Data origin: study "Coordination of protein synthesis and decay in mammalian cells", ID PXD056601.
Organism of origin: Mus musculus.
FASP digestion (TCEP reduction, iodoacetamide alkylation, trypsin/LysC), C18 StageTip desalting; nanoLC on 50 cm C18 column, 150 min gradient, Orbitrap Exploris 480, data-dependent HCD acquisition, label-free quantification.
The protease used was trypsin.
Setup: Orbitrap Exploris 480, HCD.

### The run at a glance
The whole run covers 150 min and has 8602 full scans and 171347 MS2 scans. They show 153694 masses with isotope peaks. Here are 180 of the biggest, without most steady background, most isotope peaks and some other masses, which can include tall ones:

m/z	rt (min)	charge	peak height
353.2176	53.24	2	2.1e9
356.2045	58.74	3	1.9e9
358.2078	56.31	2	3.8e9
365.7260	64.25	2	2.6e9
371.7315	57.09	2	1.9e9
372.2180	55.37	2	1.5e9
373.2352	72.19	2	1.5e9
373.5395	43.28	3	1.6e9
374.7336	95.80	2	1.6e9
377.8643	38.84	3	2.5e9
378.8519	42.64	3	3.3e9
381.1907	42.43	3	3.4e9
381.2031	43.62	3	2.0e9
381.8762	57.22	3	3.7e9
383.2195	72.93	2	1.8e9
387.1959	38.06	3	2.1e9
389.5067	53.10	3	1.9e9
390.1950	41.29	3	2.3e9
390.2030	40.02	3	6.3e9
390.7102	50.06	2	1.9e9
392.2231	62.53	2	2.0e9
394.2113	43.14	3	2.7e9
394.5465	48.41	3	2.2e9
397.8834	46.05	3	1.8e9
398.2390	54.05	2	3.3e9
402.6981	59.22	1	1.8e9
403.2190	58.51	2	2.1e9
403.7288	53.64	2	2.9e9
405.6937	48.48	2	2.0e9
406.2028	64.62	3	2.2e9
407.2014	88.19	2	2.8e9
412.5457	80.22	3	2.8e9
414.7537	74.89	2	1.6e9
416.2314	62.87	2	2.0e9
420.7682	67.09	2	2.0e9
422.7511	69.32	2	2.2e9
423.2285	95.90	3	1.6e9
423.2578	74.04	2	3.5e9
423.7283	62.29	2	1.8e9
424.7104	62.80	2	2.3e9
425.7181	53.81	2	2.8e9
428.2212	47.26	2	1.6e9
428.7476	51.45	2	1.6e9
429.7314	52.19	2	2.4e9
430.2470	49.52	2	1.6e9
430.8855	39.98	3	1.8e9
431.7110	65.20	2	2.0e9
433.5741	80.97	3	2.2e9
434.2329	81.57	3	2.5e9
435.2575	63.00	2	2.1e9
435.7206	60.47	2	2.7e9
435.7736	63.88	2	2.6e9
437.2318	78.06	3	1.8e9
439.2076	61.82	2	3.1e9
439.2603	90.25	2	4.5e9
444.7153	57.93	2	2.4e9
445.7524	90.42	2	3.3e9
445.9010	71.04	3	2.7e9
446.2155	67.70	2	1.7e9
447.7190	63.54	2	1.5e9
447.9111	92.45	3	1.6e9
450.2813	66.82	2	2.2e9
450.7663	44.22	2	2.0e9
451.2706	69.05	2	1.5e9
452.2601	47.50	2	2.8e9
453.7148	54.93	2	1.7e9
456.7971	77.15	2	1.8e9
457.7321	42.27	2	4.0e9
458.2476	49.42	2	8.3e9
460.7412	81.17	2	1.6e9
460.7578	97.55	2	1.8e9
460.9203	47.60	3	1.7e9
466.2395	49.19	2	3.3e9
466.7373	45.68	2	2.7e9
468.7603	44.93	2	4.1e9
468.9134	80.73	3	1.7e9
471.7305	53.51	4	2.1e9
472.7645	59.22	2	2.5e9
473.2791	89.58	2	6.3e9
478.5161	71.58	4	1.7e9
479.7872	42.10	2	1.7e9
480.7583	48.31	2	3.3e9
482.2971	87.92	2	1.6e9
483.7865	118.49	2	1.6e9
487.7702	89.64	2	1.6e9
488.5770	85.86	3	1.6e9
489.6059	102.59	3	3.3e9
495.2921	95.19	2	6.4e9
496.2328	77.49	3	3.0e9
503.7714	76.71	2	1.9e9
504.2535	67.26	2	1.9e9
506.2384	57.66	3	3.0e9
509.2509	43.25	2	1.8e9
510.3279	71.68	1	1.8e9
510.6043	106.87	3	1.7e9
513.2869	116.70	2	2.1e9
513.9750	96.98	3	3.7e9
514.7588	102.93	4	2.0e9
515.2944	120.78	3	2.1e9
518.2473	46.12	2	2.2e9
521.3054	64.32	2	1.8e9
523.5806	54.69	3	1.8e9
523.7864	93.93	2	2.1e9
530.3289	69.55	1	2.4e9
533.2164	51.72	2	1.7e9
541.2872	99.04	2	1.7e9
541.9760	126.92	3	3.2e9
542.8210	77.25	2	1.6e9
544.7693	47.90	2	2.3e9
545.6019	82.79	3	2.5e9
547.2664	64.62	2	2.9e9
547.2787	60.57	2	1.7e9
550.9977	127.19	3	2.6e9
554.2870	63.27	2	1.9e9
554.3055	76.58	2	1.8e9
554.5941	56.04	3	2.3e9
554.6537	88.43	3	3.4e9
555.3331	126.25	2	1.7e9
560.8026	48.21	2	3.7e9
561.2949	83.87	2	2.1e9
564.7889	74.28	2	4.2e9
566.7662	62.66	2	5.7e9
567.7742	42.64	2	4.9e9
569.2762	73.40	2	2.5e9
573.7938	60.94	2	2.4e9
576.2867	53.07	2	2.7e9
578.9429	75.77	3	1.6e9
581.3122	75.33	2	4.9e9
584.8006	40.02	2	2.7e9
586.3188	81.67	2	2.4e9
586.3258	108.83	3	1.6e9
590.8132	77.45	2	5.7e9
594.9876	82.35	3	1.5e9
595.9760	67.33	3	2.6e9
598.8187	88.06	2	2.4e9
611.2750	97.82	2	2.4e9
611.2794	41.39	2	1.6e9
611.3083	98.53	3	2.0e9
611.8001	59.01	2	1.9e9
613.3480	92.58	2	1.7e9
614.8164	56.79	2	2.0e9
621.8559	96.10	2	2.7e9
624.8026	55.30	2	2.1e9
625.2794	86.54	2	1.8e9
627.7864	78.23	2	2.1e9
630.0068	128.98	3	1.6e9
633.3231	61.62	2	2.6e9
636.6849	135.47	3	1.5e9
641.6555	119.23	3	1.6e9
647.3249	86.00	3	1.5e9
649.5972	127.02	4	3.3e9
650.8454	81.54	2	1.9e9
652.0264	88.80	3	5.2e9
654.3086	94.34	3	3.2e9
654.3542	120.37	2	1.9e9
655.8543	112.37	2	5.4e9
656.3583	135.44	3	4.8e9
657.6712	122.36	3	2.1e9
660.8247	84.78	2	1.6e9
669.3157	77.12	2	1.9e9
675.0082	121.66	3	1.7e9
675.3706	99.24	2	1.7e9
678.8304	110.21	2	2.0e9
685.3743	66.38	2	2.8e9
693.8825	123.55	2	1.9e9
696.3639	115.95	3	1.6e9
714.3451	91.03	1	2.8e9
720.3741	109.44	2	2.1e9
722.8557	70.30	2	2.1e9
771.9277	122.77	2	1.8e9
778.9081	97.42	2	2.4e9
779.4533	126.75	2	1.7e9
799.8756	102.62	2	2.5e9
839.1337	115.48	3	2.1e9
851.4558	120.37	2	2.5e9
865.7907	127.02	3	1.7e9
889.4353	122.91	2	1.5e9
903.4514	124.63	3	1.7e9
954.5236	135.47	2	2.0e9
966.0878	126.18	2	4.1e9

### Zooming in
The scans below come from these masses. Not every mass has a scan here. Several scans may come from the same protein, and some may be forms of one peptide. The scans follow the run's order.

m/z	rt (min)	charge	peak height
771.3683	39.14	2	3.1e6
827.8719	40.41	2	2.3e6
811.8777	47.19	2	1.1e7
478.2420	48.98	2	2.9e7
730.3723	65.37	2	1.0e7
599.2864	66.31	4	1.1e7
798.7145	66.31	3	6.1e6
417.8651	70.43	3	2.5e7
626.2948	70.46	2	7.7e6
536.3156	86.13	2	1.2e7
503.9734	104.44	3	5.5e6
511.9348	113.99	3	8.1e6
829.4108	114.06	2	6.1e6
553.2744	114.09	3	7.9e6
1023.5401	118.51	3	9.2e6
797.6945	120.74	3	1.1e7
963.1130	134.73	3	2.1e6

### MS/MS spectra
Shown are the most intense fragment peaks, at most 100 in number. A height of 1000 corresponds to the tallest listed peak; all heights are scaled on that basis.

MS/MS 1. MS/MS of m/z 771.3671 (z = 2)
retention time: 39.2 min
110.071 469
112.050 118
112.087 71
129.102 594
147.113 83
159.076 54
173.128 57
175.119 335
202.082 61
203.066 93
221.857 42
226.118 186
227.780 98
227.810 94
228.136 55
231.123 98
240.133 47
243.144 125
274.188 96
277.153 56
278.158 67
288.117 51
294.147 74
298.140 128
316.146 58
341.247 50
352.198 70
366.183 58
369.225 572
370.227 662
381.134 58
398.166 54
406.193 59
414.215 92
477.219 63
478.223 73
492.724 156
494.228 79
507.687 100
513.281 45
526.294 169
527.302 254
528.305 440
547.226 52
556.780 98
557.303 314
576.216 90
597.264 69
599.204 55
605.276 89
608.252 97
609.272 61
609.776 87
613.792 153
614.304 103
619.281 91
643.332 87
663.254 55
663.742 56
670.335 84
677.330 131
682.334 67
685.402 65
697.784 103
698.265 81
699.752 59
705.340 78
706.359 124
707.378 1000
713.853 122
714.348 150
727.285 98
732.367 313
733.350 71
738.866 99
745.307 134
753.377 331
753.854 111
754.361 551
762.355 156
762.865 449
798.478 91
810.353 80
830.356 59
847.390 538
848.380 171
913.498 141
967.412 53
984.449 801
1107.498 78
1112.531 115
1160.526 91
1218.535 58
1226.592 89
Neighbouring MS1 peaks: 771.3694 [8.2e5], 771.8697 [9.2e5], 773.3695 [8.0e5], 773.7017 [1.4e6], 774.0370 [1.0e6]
Top hit: DSINKHDLNNSER
Estimated probability: 99%
Source protein: ESF1 homolog (Esf1, Q3V1V3)
Assignments: immonium H at 110.071, immonium R-NH3 at 112.087, y1 at 175.119, b2 at 203.066, b3-H2O at 298.140, b3 at 316.146, y8++ at 492.724, y9++ at 556.780, y10-NH3++ at 605.276, y10++ at 613.792, y5 at 619.281, y11++ at 670.335, b6-H2O at 677.330, y12-NH3++ at 705.340, y12++ at 713.853, y6-H2O at 714.348, y6 at 732.367, precursor-H2O++ at 762.355, precursor-NH3++ at 762.865, y7-NH3 at 830.356, y7 at 847.390, y8-NH3 at 967.412, y8 at 984.449, y9 at 1112.531, y10 at 1226.592

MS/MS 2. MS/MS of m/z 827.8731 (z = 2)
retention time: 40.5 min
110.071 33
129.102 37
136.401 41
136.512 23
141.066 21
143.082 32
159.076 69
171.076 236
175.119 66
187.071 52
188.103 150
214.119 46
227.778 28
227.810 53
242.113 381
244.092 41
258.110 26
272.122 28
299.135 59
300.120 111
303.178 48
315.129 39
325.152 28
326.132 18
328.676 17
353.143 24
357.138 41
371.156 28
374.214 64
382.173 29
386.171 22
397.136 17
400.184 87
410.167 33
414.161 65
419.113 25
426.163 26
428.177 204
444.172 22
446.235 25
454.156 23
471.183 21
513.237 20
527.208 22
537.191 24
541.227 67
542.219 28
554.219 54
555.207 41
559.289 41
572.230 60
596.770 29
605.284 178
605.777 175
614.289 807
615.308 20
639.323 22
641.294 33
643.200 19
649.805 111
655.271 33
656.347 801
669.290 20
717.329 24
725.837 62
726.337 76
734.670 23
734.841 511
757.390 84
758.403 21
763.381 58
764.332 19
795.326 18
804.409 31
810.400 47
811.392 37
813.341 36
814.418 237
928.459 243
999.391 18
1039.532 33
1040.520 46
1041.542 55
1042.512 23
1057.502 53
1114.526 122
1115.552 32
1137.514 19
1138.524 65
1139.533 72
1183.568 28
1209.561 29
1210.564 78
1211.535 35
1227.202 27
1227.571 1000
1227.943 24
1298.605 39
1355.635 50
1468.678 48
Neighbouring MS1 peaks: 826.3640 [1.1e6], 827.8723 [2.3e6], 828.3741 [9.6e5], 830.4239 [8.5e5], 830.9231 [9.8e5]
Top hit: GEP(ox)GAP(ox)GENGTPGQAGAR
Estimated probability: 90%
Source protein: Collagen alpha-2(I) chain (Col1a2, Q01149)
Assignments: internal P(ox)G-CO at 143.082, a2 at 159.076, internal P(ox)G at 171.076, y1 at 175.119, b2 at 187.071, internal P(ox)GA at 242.113, internal EN at 244.092, a3 at 272.122, internal GAP(ox)G at 299.135, b3 at 300.120, y3 at 303.178, b4 at 357.138, internal EP(ox)GA at 371.156, y4 at 374.214, a5 at 400.184, b5-H2O at 410.167, internal P(ox)GEN at 414.161, b5 at 428.177, internal P(ox)GENG at 471.183, b6 at 541.227, y6 at 559.289, internal P(ox)GENGT at 572.230, y13-H2O++ at 605.284, y13-NH3++ at 605.777, y13++ at 614.289, y7-NH3 at 639.323, y14-NH3++ at 641.294, y14++ at 649.805, y7 at 656.347, y16-H2O++ at 725.837, y16-NH3++ at 726.337, y16++ at 734.841, y8 at 757.390, y9 at 814.418, y10 at 928.459, b11 at 999.391, y11 at 1057.502, y12 at 1114.526, y13-H2O at 1209.561, y13 at 1227.571, y14 at 1298.605, y15 at 1355.635, y16 at 1468.678

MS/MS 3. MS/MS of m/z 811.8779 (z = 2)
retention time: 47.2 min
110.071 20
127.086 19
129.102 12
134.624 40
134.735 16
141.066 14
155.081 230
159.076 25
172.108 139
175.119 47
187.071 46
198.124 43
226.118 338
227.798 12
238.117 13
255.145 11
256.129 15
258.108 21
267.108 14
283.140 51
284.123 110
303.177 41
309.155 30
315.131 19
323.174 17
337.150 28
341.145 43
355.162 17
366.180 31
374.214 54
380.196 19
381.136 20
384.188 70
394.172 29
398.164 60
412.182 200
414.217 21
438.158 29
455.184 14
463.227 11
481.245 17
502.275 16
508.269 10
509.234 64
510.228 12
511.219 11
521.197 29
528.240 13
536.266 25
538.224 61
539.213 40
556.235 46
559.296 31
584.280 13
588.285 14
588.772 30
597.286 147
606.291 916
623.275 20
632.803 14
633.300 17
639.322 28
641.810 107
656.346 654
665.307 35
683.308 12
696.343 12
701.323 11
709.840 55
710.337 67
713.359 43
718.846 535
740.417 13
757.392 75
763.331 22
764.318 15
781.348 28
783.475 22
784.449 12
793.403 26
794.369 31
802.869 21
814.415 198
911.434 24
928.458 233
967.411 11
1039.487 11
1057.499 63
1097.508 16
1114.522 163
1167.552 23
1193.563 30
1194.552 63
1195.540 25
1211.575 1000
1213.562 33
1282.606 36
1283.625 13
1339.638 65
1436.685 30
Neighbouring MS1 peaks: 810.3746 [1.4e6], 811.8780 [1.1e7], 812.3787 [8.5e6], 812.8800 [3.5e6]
Relative to scan 2, the neutral mass is about 31.99 Da lighter. Recurring here: that scan's y4, y6, y7, y8, y9, y10, y11 and y12. Shifted by that mass, divided by the ion's charge: that scan's b6 to 509.234, b11 to 967.411, y16 to 1436.685, y16++ to 718.846.
Top hit: GEPGAPGENGTPGQAGAR
Estimated probability: 99%
Source protein: Collagen alpha-2(I) chain (Col1a2, Q01149)
Assignments: internal PG-CO at 127.086, internal PG at 155.081, a2 at 159.076, y1 at 175.119, b2 at 187.071, internal PGA at 226.118, a3 at 256.129, internal PGQ at 283.140, b3 at 284.123, y3 at 303.177, b4 at 341.145, internal EPGA at 355.162, y4 at 374.214, a5 at 384.188, b5-H2O at 394.172, internal PGEN at 398.164, b5 at 412.182, y5 at 502.275, b6 at 509.234, internal PGENGT at 556.235, y6 at 559.296, y13-H2O++ at 597.286, y13++ at 606.291, y14-H2O++ at 632.803, y14-NH3++ at 633.300, y7-NH3 at 639.322, y14++ at 641.810, y7 at 656.346, y16-H2O++ at 709.840, y16-NH3++ at 710.337, y16++ at 718.846, y8 at 757.392, precursor-H2O++ at 802.869, y9 at 814.415, y10-NH3 at 911.434, y10 at 928.458, b11 at 967.411, y11-H2O at 1039.487, y11 at 1057.499, y12 at 1114.522, y13-H2O at 1193.563, y13-NH3 at 1194.552, y13 at 1211.575, y14 at 1282.606, y15 at 1339.638, y16 at 1436.685

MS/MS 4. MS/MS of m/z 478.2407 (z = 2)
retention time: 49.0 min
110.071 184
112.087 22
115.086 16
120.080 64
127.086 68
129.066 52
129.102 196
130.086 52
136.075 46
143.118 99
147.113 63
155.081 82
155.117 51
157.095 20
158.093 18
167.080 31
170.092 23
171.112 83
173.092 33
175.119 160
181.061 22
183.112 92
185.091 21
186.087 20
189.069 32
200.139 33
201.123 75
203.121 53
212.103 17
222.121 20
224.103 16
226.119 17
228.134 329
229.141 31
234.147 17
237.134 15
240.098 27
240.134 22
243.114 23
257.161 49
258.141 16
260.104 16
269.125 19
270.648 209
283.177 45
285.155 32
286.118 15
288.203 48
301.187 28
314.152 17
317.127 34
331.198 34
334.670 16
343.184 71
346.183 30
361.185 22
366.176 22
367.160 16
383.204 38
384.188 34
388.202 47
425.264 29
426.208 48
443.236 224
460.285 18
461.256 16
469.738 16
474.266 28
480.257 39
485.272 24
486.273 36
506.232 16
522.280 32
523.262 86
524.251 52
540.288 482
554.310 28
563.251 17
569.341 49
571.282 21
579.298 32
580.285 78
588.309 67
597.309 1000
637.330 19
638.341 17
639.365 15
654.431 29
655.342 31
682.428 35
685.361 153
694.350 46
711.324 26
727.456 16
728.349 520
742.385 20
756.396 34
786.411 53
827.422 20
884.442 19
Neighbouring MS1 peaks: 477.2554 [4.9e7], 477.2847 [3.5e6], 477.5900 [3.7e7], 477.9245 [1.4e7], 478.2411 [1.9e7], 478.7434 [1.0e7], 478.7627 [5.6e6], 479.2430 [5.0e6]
Top hit: AGVMGPPGNR
Estimated probability: 99%
Source protein: Collagen alpha-2(I) chain (Col1a2, Q01149)
Assignments: immonium R-NH3 at 112.087, internal GP-CO at 127.086, b2 at 129.066, internal GV-CO at 129.102, internal GP at 155.081, internal GV at 157.095, y1-NH3 at 158.093, y1 at 175.119, internal MG at 189.069, a3 at 200.139, b3 at 228.134, internal PGN at 269.125, y5++ at 270.648, y3 at 346.183, internal PPGN at 366.176, y4-NH3 at 426.208, y4 at 443.236, y5-NH3 at 523.262, y5 at 540.288, y6-NH3 at 580.285, y6 at 597.309, y7-NH3 at 711.324, y7 at 728.349, y8 at 827.422, y9 at 884.442

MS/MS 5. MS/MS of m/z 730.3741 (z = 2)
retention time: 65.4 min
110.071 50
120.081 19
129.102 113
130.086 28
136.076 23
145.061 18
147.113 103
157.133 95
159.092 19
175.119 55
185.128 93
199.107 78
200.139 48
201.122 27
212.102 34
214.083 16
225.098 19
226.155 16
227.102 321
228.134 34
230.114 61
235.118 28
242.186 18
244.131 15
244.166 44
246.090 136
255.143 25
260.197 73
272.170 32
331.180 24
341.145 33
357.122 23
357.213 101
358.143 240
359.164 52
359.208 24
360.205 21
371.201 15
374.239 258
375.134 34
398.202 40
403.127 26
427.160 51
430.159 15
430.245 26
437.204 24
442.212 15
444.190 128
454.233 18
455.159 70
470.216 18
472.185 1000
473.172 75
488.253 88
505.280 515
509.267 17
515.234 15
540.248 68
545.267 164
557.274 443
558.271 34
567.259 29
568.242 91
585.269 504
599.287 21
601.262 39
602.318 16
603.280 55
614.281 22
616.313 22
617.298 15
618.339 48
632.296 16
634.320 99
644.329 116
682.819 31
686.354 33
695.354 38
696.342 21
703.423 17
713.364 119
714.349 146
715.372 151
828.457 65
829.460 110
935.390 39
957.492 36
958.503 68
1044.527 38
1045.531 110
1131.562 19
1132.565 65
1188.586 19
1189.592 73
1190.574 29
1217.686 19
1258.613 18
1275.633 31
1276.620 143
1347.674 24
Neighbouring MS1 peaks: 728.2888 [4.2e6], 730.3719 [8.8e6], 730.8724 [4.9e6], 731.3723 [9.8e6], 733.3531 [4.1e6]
Top hit: LASGSSELAVGESPR
Estimated probability: 99%
Source protein: Sorting nexin 7 (Snx7, F8WI30)
Assignments: a2 at 157.133, y1 at 175.119, b2 at 185.128, internal AVG at 228.134, a3 at 244.166, y2-NH3 at 255.143, y2 at 272.170, y3 at 359.208, b5-H2O at 398.202, y4 at 488.253, y5 at 545.267, y11-H2O++ at 557.274, b7-H2O at 614.281, b7 at 632.296, y6 at 644.329, y7 at 715.372, y8 at 828.457, y9 at 957.492, y10 at 1044.527, y11 at 1131.562, b13 at 1188.586, y13-NH3 at 1258.613, y13 at 1275.633

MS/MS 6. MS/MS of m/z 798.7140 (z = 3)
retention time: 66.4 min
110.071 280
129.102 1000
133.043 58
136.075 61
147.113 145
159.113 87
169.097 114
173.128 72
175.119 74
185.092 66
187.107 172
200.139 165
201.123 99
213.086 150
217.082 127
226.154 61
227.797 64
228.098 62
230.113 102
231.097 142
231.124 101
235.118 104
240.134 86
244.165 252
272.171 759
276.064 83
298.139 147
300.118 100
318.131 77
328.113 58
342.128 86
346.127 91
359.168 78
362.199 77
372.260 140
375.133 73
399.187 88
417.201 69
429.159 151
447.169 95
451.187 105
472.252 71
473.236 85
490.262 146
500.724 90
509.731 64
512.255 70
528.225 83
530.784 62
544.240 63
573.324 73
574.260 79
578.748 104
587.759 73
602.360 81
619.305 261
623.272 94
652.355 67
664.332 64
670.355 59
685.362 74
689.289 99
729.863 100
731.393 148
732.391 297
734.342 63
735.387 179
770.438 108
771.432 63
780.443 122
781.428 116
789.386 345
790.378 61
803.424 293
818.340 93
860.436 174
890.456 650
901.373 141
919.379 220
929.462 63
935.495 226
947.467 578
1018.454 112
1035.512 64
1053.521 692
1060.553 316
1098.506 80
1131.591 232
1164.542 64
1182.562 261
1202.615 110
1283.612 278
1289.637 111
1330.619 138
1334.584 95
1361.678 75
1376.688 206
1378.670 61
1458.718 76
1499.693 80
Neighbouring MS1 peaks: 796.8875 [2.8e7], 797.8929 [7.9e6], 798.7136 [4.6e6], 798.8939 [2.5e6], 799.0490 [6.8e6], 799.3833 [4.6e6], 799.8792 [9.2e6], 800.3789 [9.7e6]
Top hit: AKC(cam)DVDETVSSAALSEETEKPK
Estimated probability: 99%
Source protein: B-TFIID TATA-box binding protein associated factor 1 (Btaf1, E9QAE3)
Assignments: y1-H2O at 129.102, immonium C(cam) at 133.043, y1 at 147.113, b2 at 200.139, y2-H2O at 226.154, internal SAA at 230.113, y2 at 244.165, internal DET-H2O at 328.113, internal DET at 346.127, y3 at 372.260, internal C(cam)DV at 375.133, internal ETVS at 417.201, internal SEET at 447.169, b8-H2O++ at 451.187, b9-H2O++ at 500.724, b9++ at 509.731, y9++ at 530.784, b10-H2O++ at 544.240, b5 at 574.260, b11-H2O++ at 587.759, y5 at 602.360, b12-H2O++ at 623.272, b6 at 689.289, y14-NH3++ at 729.863, y6 at 731.393, b7 at 818.340, y7 at 860.436, b8-H2O at 901.373, b8 at 919.379, y8-H2O at 929.462, y8 at 947.467, b9 at 1018.454, y9 at 1060.553, y10 at 1131.591, y11 at 1202.615, y12 at 1289.637, b13 at 1334.584, y13 at 1376.688, y14-NH3 at 1458.718

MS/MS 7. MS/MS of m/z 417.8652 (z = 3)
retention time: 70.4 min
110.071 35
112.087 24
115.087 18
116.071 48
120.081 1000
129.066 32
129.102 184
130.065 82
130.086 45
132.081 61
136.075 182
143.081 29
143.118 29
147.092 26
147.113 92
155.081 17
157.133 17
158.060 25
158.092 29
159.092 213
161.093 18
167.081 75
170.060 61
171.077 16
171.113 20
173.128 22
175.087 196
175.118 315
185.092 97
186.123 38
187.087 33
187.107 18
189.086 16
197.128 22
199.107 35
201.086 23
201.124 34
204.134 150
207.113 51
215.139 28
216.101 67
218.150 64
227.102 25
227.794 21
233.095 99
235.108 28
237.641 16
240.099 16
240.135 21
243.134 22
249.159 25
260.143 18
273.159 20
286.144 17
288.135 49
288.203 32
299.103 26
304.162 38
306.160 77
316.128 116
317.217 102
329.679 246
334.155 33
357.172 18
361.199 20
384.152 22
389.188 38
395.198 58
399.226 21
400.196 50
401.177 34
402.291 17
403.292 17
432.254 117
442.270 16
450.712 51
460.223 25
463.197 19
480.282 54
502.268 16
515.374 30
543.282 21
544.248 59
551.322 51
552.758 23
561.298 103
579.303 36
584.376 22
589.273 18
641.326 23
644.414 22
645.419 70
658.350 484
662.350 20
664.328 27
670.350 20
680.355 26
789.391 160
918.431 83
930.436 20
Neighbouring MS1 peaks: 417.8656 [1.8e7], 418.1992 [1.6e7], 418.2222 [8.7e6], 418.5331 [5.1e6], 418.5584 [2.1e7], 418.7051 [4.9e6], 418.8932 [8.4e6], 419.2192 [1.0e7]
Top hit: FWEMPEKER
Estimated probability: 99%
Source protein: ESF1 homolog (Esf1, Q3V1V3)
Assignments: immonium R-NH3 at 112.087, immonium F at 120.081, y1-NH3 at 158.092, immonium W at 159.092, y1 at 175.118, internal PE-CO at 199.107, internal PE at 227.102, internal WE-CO at 288.135, y2 at 304.162, a2 at 306.160, internal WE at 316.128, y5++ at 329.679, b2 at 334.155, y6++ at 395.198, y3 at 432.254, y7-H2O++ at 450.712, b3 at 463.197, y4-H2O at 543.282, y8-NH3++ at 544.248, y8++ at 552.758, y4 at 561.298, y5-NH3 at 641.326, y5 at 658.350, y6 at 789.391, y7 at 918.431
Probable second peptide in the scan: MKEIAEAYLGK, charge 3, m/z 418.22; its peaks: y1 at 147.113, y2 at 204.134, b2 at 260.143, y3 at 317.217, y4 at 480.282, b4 at 502.268, y6 at 680.355

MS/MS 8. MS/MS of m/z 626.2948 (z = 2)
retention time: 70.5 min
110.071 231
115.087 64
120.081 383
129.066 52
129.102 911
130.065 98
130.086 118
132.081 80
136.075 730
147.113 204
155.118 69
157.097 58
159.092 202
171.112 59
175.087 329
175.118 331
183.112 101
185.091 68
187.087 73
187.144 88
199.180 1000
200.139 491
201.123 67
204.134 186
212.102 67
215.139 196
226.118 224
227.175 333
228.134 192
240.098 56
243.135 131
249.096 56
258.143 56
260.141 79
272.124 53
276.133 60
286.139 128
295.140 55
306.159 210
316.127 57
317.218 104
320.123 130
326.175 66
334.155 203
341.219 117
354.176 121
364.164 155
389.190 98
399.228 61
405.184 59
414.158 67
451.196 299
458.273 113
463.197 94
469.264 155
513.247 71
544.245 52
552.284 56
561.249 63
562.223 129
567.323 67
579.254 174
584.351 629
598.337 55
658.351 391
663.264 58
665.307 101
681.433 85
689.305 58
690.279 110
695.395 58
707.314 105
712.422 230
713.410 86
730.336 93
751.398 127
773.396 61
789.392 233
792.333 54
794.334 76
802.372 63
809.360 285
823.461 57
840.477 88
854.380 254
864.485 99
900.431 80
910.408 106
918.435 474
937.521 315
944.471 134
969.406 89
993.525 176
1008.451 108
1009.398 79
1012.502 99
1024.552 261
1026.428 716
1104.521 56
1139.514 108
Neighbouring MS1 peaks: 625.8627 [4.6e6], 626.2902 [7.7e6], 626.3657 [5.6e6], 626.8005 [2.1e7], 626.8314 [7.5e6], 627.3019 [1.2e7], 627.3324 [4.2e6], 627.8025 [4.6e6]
Same neutral mass as scan 7, in a different charge state and at about the same time. Shared peaks include scan 7's b2, b3, y1, y5, y6 and y7.
Top hit: FWEMPEKER
Estimated probability: 98%
Source protein: ESF1 homolog (Esf1, Q3V1V3)
Assignments: immonium F at 120.081, immonium W at 159.092, y1 at 175.118, a2 at 306.159, b2 at 334.155, b3 at 463.197, y8-NH3++ at 544.245, y5 at 658.351, y6 at 789.392, y7-H2O at 900.431, y7 at 918.435, y8 at 1104.521
Probable second peptide in the scan: LLGDFQQSC(cam)GK, charge 2, m/z 626.80; its peaks: y1 at 147.113, y2 at 204.134, b2 at 227.175, y3 at 364.164, y4 at 451.196, y5 at 579.254, y6 at 707.314, y7 at 854.380, y8 at 969.406, y9 at 1026.428, y10 at 1139.514

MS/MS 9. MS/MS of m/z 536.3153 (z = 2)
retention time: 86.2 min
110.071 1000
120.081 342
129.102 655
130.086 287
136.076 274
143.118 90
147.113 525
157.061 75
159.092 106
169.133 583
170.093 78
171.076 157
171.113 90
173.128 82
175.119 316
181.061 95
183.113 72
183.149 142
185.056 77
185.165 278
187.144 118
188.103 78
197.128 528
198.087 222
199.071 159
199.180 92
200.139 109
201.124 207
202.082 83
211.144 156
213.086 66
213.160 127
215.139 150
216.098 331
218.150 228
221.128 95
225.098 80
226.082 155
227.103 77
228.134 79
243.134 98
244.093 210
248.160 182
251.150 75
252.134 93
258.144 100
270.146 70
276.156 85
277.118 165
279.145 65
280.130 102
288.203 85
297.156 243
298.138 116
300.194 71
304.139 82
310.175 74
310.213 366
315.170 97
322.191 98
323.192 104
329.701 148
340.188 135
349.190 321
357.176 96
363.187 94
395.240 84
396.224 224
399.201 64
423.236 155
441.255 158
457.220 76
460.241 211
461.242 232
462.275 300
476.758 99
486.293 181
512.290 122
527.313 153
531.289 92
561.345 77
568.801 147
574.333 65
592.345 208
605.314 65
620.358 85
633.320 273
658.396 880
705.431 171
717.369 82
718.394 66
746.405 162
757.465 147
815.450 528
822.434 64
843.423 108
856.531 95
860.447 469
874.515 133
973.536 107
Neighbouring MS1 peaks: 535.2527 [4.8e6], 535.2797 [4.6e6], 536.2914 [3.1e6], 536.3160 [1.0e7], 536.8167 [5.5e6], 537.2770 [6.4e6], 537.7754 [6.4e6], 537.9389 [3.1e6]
Top hit: QSVVPVIMAK
Estimated probability: 99%
Source protein: ESF1 homolog (Esf1, Q3V1V3)
Assignments: y1-H2O at 129.102, y1-NH3 at 130.086, y1 at 147.113, a2 at 188.103, b2-H2O at 198.087, b2-NH3 at 199.071, y2-H2O at 200.139, y2-NH3 at 201.124, b2 at 216.098, y2 at 218.150, b3-H2O at 297.156, b3-NH3 at 298.138, internal PVI at 310.213, b3 at 315.170, y6++ at 329.701, y3 at 349.190, b4-H2O at 396.224, internal PVIM at 441.255, y4 at 462.275, internal PVIMA at 512.290, precursor-H2O++ at 527.313, y5 at 561.345, b6-H2O at 592.345, y6 at 658.396, b7-H2O at 705.431, y7 at 757.465, y8 at 856.531

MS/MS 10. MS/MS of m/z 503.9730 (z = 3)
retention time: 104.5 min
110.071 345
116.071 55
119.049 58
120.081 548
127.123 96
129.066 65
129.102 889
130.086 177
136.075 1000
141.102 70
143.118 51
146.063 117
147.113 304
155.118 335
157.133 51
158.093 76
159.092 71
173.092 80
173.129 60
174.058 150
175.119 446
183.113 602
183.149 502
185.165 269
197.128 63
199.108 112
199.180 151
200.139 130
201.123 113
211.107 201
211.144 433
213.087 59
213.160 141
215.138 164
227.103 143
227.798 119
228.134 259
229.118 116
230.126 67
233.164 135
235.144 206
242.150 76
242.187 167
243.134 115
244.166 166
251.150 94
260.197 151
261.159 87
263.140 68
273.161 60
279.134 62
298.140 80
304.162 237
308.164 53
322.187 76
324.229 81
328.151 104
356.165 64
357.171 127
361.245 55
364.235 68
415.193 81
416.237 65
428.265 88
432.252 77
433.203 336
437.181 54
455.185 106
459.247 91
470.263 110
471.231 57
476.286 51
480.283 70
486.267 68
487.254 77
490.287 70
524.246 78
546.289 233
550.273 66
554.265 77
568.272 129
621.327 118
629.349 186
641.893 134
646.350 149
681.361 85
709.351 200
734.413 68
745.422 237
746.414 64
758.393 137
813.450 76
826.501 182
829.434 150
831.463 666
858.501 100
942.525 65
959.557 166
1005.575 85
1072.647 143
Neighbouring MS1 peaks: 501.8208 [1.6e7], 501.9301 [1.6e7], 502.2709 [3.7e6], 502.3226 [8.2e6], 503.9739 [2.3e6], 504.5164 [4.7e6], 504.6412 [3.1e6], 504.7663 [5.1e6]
Top hit: LNPIIKPLMETIK
Estimated probability: 99%
Source protein: B-TFIID TATA-box binding protein associated factor 1 (Btaf1, E9QAE3)
Assignments: y1-H2O at 129.102, y1-NH3 at 130.086, y1 at 147.113, a2 at 200.139, b2-NH3 at 211.107, b2 at 228.134, y2-H2O at 242.187, y2 at 260.197, b3-NH3 at 308.164, y3 at 361.245, y7++ at 416.237, y11+++ at 428.265, y8++ at 480.283, y4 at 490.287, y5 at 621.327, y11++ at 641.893, y6 at 734.413, y7-H2O at 813.450, y7 at 831.463, y8-NH3 at 942.525, y8 at 959.557, y9 at 1072.647

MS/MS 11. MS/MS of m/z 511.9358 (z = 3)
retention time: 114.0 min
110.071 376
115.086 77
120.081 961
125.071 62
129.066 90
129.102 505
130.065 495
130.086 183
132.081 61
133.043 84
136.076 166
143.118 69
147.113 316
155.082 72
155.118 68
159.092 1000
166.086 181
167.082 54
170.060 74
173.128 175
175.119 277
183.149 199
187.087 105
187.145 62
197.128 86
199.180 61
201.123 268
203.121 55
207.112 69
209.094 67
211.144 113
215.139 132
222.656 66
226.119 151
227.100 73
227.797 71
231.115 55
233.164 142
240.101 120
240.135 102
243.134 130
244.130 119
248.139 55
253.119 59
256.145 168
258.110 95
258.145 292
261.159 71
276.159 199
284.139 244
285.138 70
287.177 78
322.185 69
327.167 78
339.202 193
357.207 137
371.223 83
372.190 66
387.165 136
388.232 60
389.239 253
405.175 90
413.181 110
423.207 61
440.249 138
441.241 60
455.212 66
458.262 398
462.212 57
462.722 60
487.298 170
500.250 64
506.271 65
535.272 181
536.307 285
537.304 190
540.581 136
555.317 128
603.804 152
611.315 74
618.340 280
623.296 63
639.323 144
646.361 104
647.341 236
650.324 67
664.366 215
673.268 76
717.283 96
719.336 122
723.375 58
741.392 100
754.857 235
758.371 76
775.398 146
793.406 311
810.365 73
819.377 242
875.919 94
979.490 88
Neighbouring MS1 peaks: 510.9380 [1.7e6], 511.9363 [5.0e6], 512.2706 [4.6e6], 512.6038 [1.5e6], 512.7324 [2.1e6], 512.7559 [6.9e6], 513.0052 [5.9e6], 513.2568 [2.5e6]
Top hit: DKLTPWEQFLEK
Estimated probability: 99%
Source protein: ESF1 homolog (Esf1, Q3V1V3)
Assignments: immonium F at 120.081, y1-H2O at 129.102, y1-NH3 at 130.086, y1 at 147.113, immonium W at 159.092, internal LT-CO at 187.145, internal LT-H2O at 197.128, internal LT at 215.139, b2-H2O at 226.119, b2-NH3 at 227.100, internal FL-CO at 233.164, internal LE at 243.134, b2 at 244.130, internal PW-CO at 256.145, internal EQ at 258.110, y2-H2O at 258.145, internal FL at 261.159, y2 at 276.159, internal PW at 284.139, b3-H2O at 339.202, internal EQF-H2O at 387.165, y3 at 389.239, internal EQF at 405.175, internal PWE at 413.181, b4-H2O at 440.249, b4 at 458.262, y4 at 536.307, b5-H2O at 537.304, b5 at 555.317, y5-H2O at 646.361, y5-NH3 at 647.341, y5 at 664.366, b6-H2O at 723.375, b6 at 741.392, y6-H2O at 775.398, y6 at 793.406, y7 at 979.490

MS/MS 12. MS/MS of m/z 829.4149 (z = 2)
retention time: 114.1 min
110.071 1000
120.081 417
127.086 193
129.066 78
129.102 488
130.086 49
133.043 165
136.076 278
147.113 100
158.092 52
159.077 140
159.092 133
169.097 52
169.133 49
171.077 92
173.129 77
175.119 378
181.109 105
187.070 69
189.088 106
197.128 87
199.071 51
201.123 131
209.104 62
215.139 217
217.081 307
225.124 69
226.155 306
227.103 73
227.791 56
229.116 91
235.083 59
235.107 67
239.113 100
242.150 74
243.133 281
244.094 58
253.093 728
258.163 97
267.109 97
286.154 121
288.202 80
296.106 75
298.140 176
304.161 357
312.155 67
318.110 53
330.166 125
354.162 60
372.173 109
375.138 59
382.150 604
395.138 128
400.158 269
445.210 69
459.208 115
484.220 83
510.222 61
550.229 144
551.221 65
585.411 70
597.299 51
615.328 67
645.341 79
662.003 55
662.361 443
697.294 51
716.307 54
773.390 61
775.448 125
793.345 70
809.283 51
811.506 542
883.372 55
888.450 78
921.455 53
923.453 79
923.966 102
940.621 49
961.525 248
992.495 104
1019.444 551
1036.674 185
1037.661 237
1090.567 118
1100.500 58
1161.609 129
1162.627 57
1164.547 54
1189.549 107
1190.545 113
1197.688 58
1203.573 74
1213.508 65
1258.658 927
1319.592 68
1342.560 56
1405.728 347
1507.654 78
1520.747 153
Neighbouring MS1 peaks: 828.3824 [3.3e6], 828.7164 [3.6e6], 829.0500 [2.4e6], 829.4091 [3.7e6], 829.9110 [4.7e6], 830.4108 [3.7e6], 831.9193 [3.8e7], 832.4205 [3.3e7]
Top hit: HDFPAEWIPATFAR
Estimated probability: 90%
Source protein: Molybdate-anion transporter (Mfsd5, Q921Y4)
Assignments: immonium H at 110.071, immonium F at 120.081, y1-NH3 at 158.092, immonium W at 159.092, internal PA at 169.097, y1 at 175.119, b2-H2O at 235.083, b2 at 253.093, internal PAE at 298.140, b3-H2O at 382.150, b3 at 400.158, internal FPAE at 445.210, internal PAEW at 484.220, internal PAEWI at 597.299, y6-NH3 at 645.341, y6 at 662.361, b6 at 697.294, y7 at 775.448, b7 at 883.372, y8 at 961.525, y9 at 1090.567, y10 at 1161.609, b10 at 1164.547, y11 at 1258.658, y12 at 1405.728, y13 at 1520.747
Probable second peptide in the scan: TDIELEIYGMEGIPEKDMDER, charge 3, m/z 828.38; its peaks: b2 at 217.081, y2 at 304.161, b3 at 330.166, b4 at 459.208, y4 at 550.229, y6 at 793.345, y8 at 1019.444, y10 at 1189.549

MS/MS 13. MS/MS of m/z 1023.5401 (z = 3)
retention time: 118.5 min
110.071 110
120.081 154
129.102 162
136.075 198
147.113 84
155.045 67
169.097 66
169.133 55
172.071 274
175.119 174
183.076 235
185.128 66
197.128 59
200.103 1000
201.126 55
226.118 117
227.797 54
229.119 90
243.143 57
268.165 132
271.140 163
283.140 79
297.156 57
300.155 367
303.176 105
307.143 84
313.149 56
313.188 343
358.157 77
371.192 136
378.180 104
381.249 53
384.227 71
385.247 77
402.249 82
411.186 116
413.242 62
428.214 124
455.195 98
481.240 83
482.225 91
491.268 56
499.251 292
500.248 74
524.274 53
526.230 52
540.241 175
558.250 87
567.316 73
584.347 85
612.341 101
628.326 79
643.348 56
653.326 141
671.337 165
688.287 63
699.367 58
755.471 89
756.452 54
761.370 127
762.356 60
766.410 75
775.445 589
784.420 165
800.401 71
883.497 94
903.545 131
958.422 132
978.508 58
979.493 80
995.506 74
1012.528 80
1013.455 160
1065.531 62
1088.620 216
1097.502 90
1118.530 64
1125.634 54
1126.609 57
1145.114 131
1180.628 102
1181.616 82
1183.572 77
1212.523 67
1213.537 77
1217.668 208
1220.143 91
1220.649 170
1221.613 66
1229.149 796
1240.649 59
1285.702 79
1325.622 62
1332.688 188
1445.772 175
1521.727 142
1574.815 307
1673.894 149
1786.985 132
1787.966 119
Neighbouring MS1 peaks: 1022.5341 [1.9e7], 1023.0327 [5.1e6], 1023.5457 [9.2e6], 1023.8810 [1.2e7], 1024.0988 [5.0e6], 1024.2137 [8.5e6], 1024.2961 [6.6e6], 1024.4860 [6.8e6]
Top hit: AQIADLPAGSSGTILVELDEGQKPYLVQR
Estimated probability: 90%
Source protein: B-TFIID TATA-box binding protein associated factor 1 (Btaf1, E9QAE3)
Assignments: immonium Y at 136.075, internal PA at 169.097, y1 at 175.119, b2-NH3 at 183.076, internal IA at 185.128, b2 at 200.103, internal PAG at 226.118, internal DL at 229.119, internal IAD at 300.155, y2 at 303.176, internal PAGS at 313.149, b3 at 313.188, b4 at 384.227, internal GTIL at 385.247, y3 at 402.249, internal IADL at 413.242, internal QIAD at 428.214, b5-H2O at 481.240, b5-NH3 at 482.225, b5 at 499.251, b6 at 612.341, y6 at 775.445, y7 at 903.545, y9 at 1088.620, y21++ at 1145.114, y22++ at 1180.628, y10 at 1217.668, y23-H2O++ at 1220.143, y23-NH3++ at 1220.649, y23++ at 1229.149, y24++ at 1285.702, y11 at 1332.688, y12 at 1445.772, y13 at 1574.815, y14 at 1673.894, y15 at 1786.985

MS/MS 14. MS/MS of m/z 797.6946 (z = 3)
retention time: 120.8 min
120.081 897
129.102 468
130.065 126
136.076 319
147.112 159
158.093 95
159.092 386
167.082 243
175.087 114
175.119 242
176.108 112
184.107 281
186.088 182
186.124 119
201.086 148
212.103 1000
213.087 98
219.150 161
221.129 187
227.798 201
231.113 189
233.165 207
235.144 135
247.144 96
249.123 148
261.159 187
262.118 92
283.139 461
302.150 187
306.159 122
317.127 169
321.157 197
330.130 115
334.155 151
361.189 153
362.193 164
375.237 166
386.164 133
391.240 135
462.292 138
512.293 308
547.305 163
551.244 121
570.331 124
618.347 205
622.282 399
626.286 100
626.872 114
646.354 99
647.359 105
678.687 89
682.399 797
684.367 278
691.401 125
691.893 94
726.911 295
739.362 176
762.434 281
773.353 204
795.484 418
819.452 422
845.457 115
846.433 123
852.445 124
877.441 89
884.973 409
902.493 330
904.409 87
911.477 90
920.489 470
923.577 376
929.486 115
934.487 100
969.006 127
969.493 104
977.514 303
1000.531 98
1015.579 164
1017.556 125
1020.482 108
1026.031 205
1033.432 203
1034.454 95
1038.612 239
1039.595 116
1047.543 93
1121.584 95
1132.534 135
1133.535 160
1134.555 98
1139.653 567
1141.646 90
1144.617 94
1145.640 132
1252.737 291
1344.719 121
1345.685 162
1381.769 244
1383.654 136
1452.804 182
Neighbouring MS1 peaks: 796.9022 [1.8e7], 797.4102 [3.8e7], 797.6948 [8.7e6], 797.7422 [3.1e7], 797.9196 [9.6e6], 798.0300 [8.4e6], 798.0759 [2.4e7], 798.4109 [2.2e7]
Top hit: NRPEEFMEMNNFIETFSQK
Estimated probability: 90%
Source protein: Sorting nexin 7 (Snx7, F8WI30)
Assignments: immonium F at 120.081, y1-H2O at 129.102, y1 at 147.112, b4++ at 249.123, b5 at 626.286, y6 at 739.362, b6 at 773.353, y7 at 852.445, b7 at 904.409, b8 at 1033.432

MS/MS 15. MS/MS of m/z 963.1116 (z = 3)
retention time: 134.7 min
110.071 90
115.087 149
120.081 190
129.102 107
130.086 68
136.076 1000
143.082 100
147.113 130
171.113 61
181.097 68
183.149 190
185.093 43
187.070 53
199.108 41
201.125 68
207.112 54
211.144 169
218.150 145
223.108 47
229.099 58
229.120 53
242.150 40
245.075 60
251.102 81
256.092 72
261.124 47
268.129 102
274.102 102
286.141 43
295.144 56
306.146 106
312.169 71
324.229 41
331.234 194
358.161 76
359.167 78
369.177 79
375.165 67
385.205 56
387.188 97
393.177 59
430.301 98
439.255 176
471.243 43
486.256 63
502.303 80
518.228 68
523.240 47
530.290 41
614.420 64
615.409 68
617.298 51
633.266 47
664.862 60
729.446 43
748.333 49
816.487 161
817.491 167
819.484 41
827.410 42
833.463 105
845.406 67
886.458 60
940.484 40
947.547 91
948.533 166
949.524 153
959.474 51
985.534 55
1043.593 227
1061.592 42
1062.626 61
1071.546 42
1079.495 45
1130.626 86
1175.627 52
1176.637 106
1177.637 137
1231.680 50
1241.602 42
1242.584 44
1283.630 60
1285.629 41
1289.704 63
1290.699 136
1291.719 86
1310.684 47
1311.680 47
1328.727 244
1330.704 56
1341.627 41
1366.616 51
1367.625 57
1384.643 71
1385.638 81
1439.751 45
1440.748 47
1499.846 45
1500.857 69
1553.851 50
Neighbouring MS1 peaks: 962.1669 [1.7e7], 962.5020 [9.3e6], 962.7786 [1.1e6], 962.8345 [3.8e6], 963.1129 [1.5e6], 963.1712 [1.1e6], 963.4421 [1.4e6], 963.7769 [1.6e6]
Top hit: DASLMDMNSFSPMMPTSPLSMINQIK with an M+1 precursor
Estimated probability: 85%
Close rivals: other 15%
Source protein: Sorting nexin 7 (Snx7, F8WI30)
Assignments: immonium F at 120.081, y1-H2O at 129.102, y1-NH3 at 130.086, y1 at 147.113, b2 at 187.070, b3-H2O at 256.092, internal PTS-H2O at 268.129, b3 at 274.102, internal PTS at 286.141, b4-H2O at 369.177, b4 at 387.188, y4 at 502.303, b5 at 518.228, b6 at 633.266, y12++ at 664.862, y7 at 833.463, y9 at 1043.593, y10 at 1130.626, y11 at 1231.680, y12-NH3 at 1311.680, y12 at 1328.727, y24-H2O++ at 1341.627

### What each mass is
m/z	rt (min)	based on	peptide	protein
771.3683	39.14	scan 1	DSINKHDLNNSER	Esf1
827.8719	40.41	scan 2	GEP(ox)GAP(ox)GENGTPGQAGAR	Col1a2
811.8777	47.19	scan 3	GEPGAPGENGTPGQAGAR	Col1a2
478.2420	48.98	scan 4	AGVMGPPGNR	Col1a2
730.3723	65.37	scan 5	LASGSSELAVGESPR	Snx7
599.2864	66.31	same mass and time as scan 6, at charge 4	AKC(cam)DVDETVSSAALSEETEKPK	Btaf1
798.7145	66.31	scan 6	AKC(cam)DVDETVSSAALSEETEKPK	Btaf1
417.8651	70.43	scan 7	FWEMPEKER	Esf1
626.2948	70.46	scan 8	FWEMPEKER	Esf1
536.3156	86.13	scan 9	QSVVPVIMAK	Esf1
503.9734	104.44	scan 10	LNPIIKPLMETIK	Btaf1
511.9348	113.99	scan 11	DKLTPWEQFLEK	Esf1
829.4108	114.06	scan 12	HDFPAEWIPATFAR	Mfsd5
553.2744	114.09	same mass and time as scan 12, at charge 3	HDFPAEWIPATFAR	Mfsd5
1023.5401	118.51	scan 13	AQIADLPAGSSGTILVELDEGQKPYLVQR	Btaf1
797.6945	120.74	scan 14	NRPEEFMEMNNFIETFSQK	Snx7
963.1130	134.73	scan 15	DASLMDMNSFSPMMPTSPLSMINQIK with an M+1 precursor	Snx7

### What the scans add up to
- Scans 1, 7, 8, 9 and 11: 4 peptides of ESF1 homolog (Esf1, Q3V1V3). These scans cover residues 22-30, 126-138, 213-222 and 621-632 of its 845 residues.
- Scans 2, 3 and 4: 2 peptides of Collagen alpha-2(I) chain (Col1a2, Q01149). These scans cover residues 205-222 and 420-429 of its 1372 residues.
- Scans 5, 14 and 15: 3 peptides of Sorting nexin 7 (Snx7, F8WI30). These scans cover residues 6-20, 55-80 and 239-257 of its 445 residues.
- Scans 6, 10 and 13: 3 peptides of B-TFIID TATA-box binding protein associated factor 1 (Btaf1, E9QAE3). These scans cover residues 873-885, 995-1023 and 1539-1560 of its 1848 residues.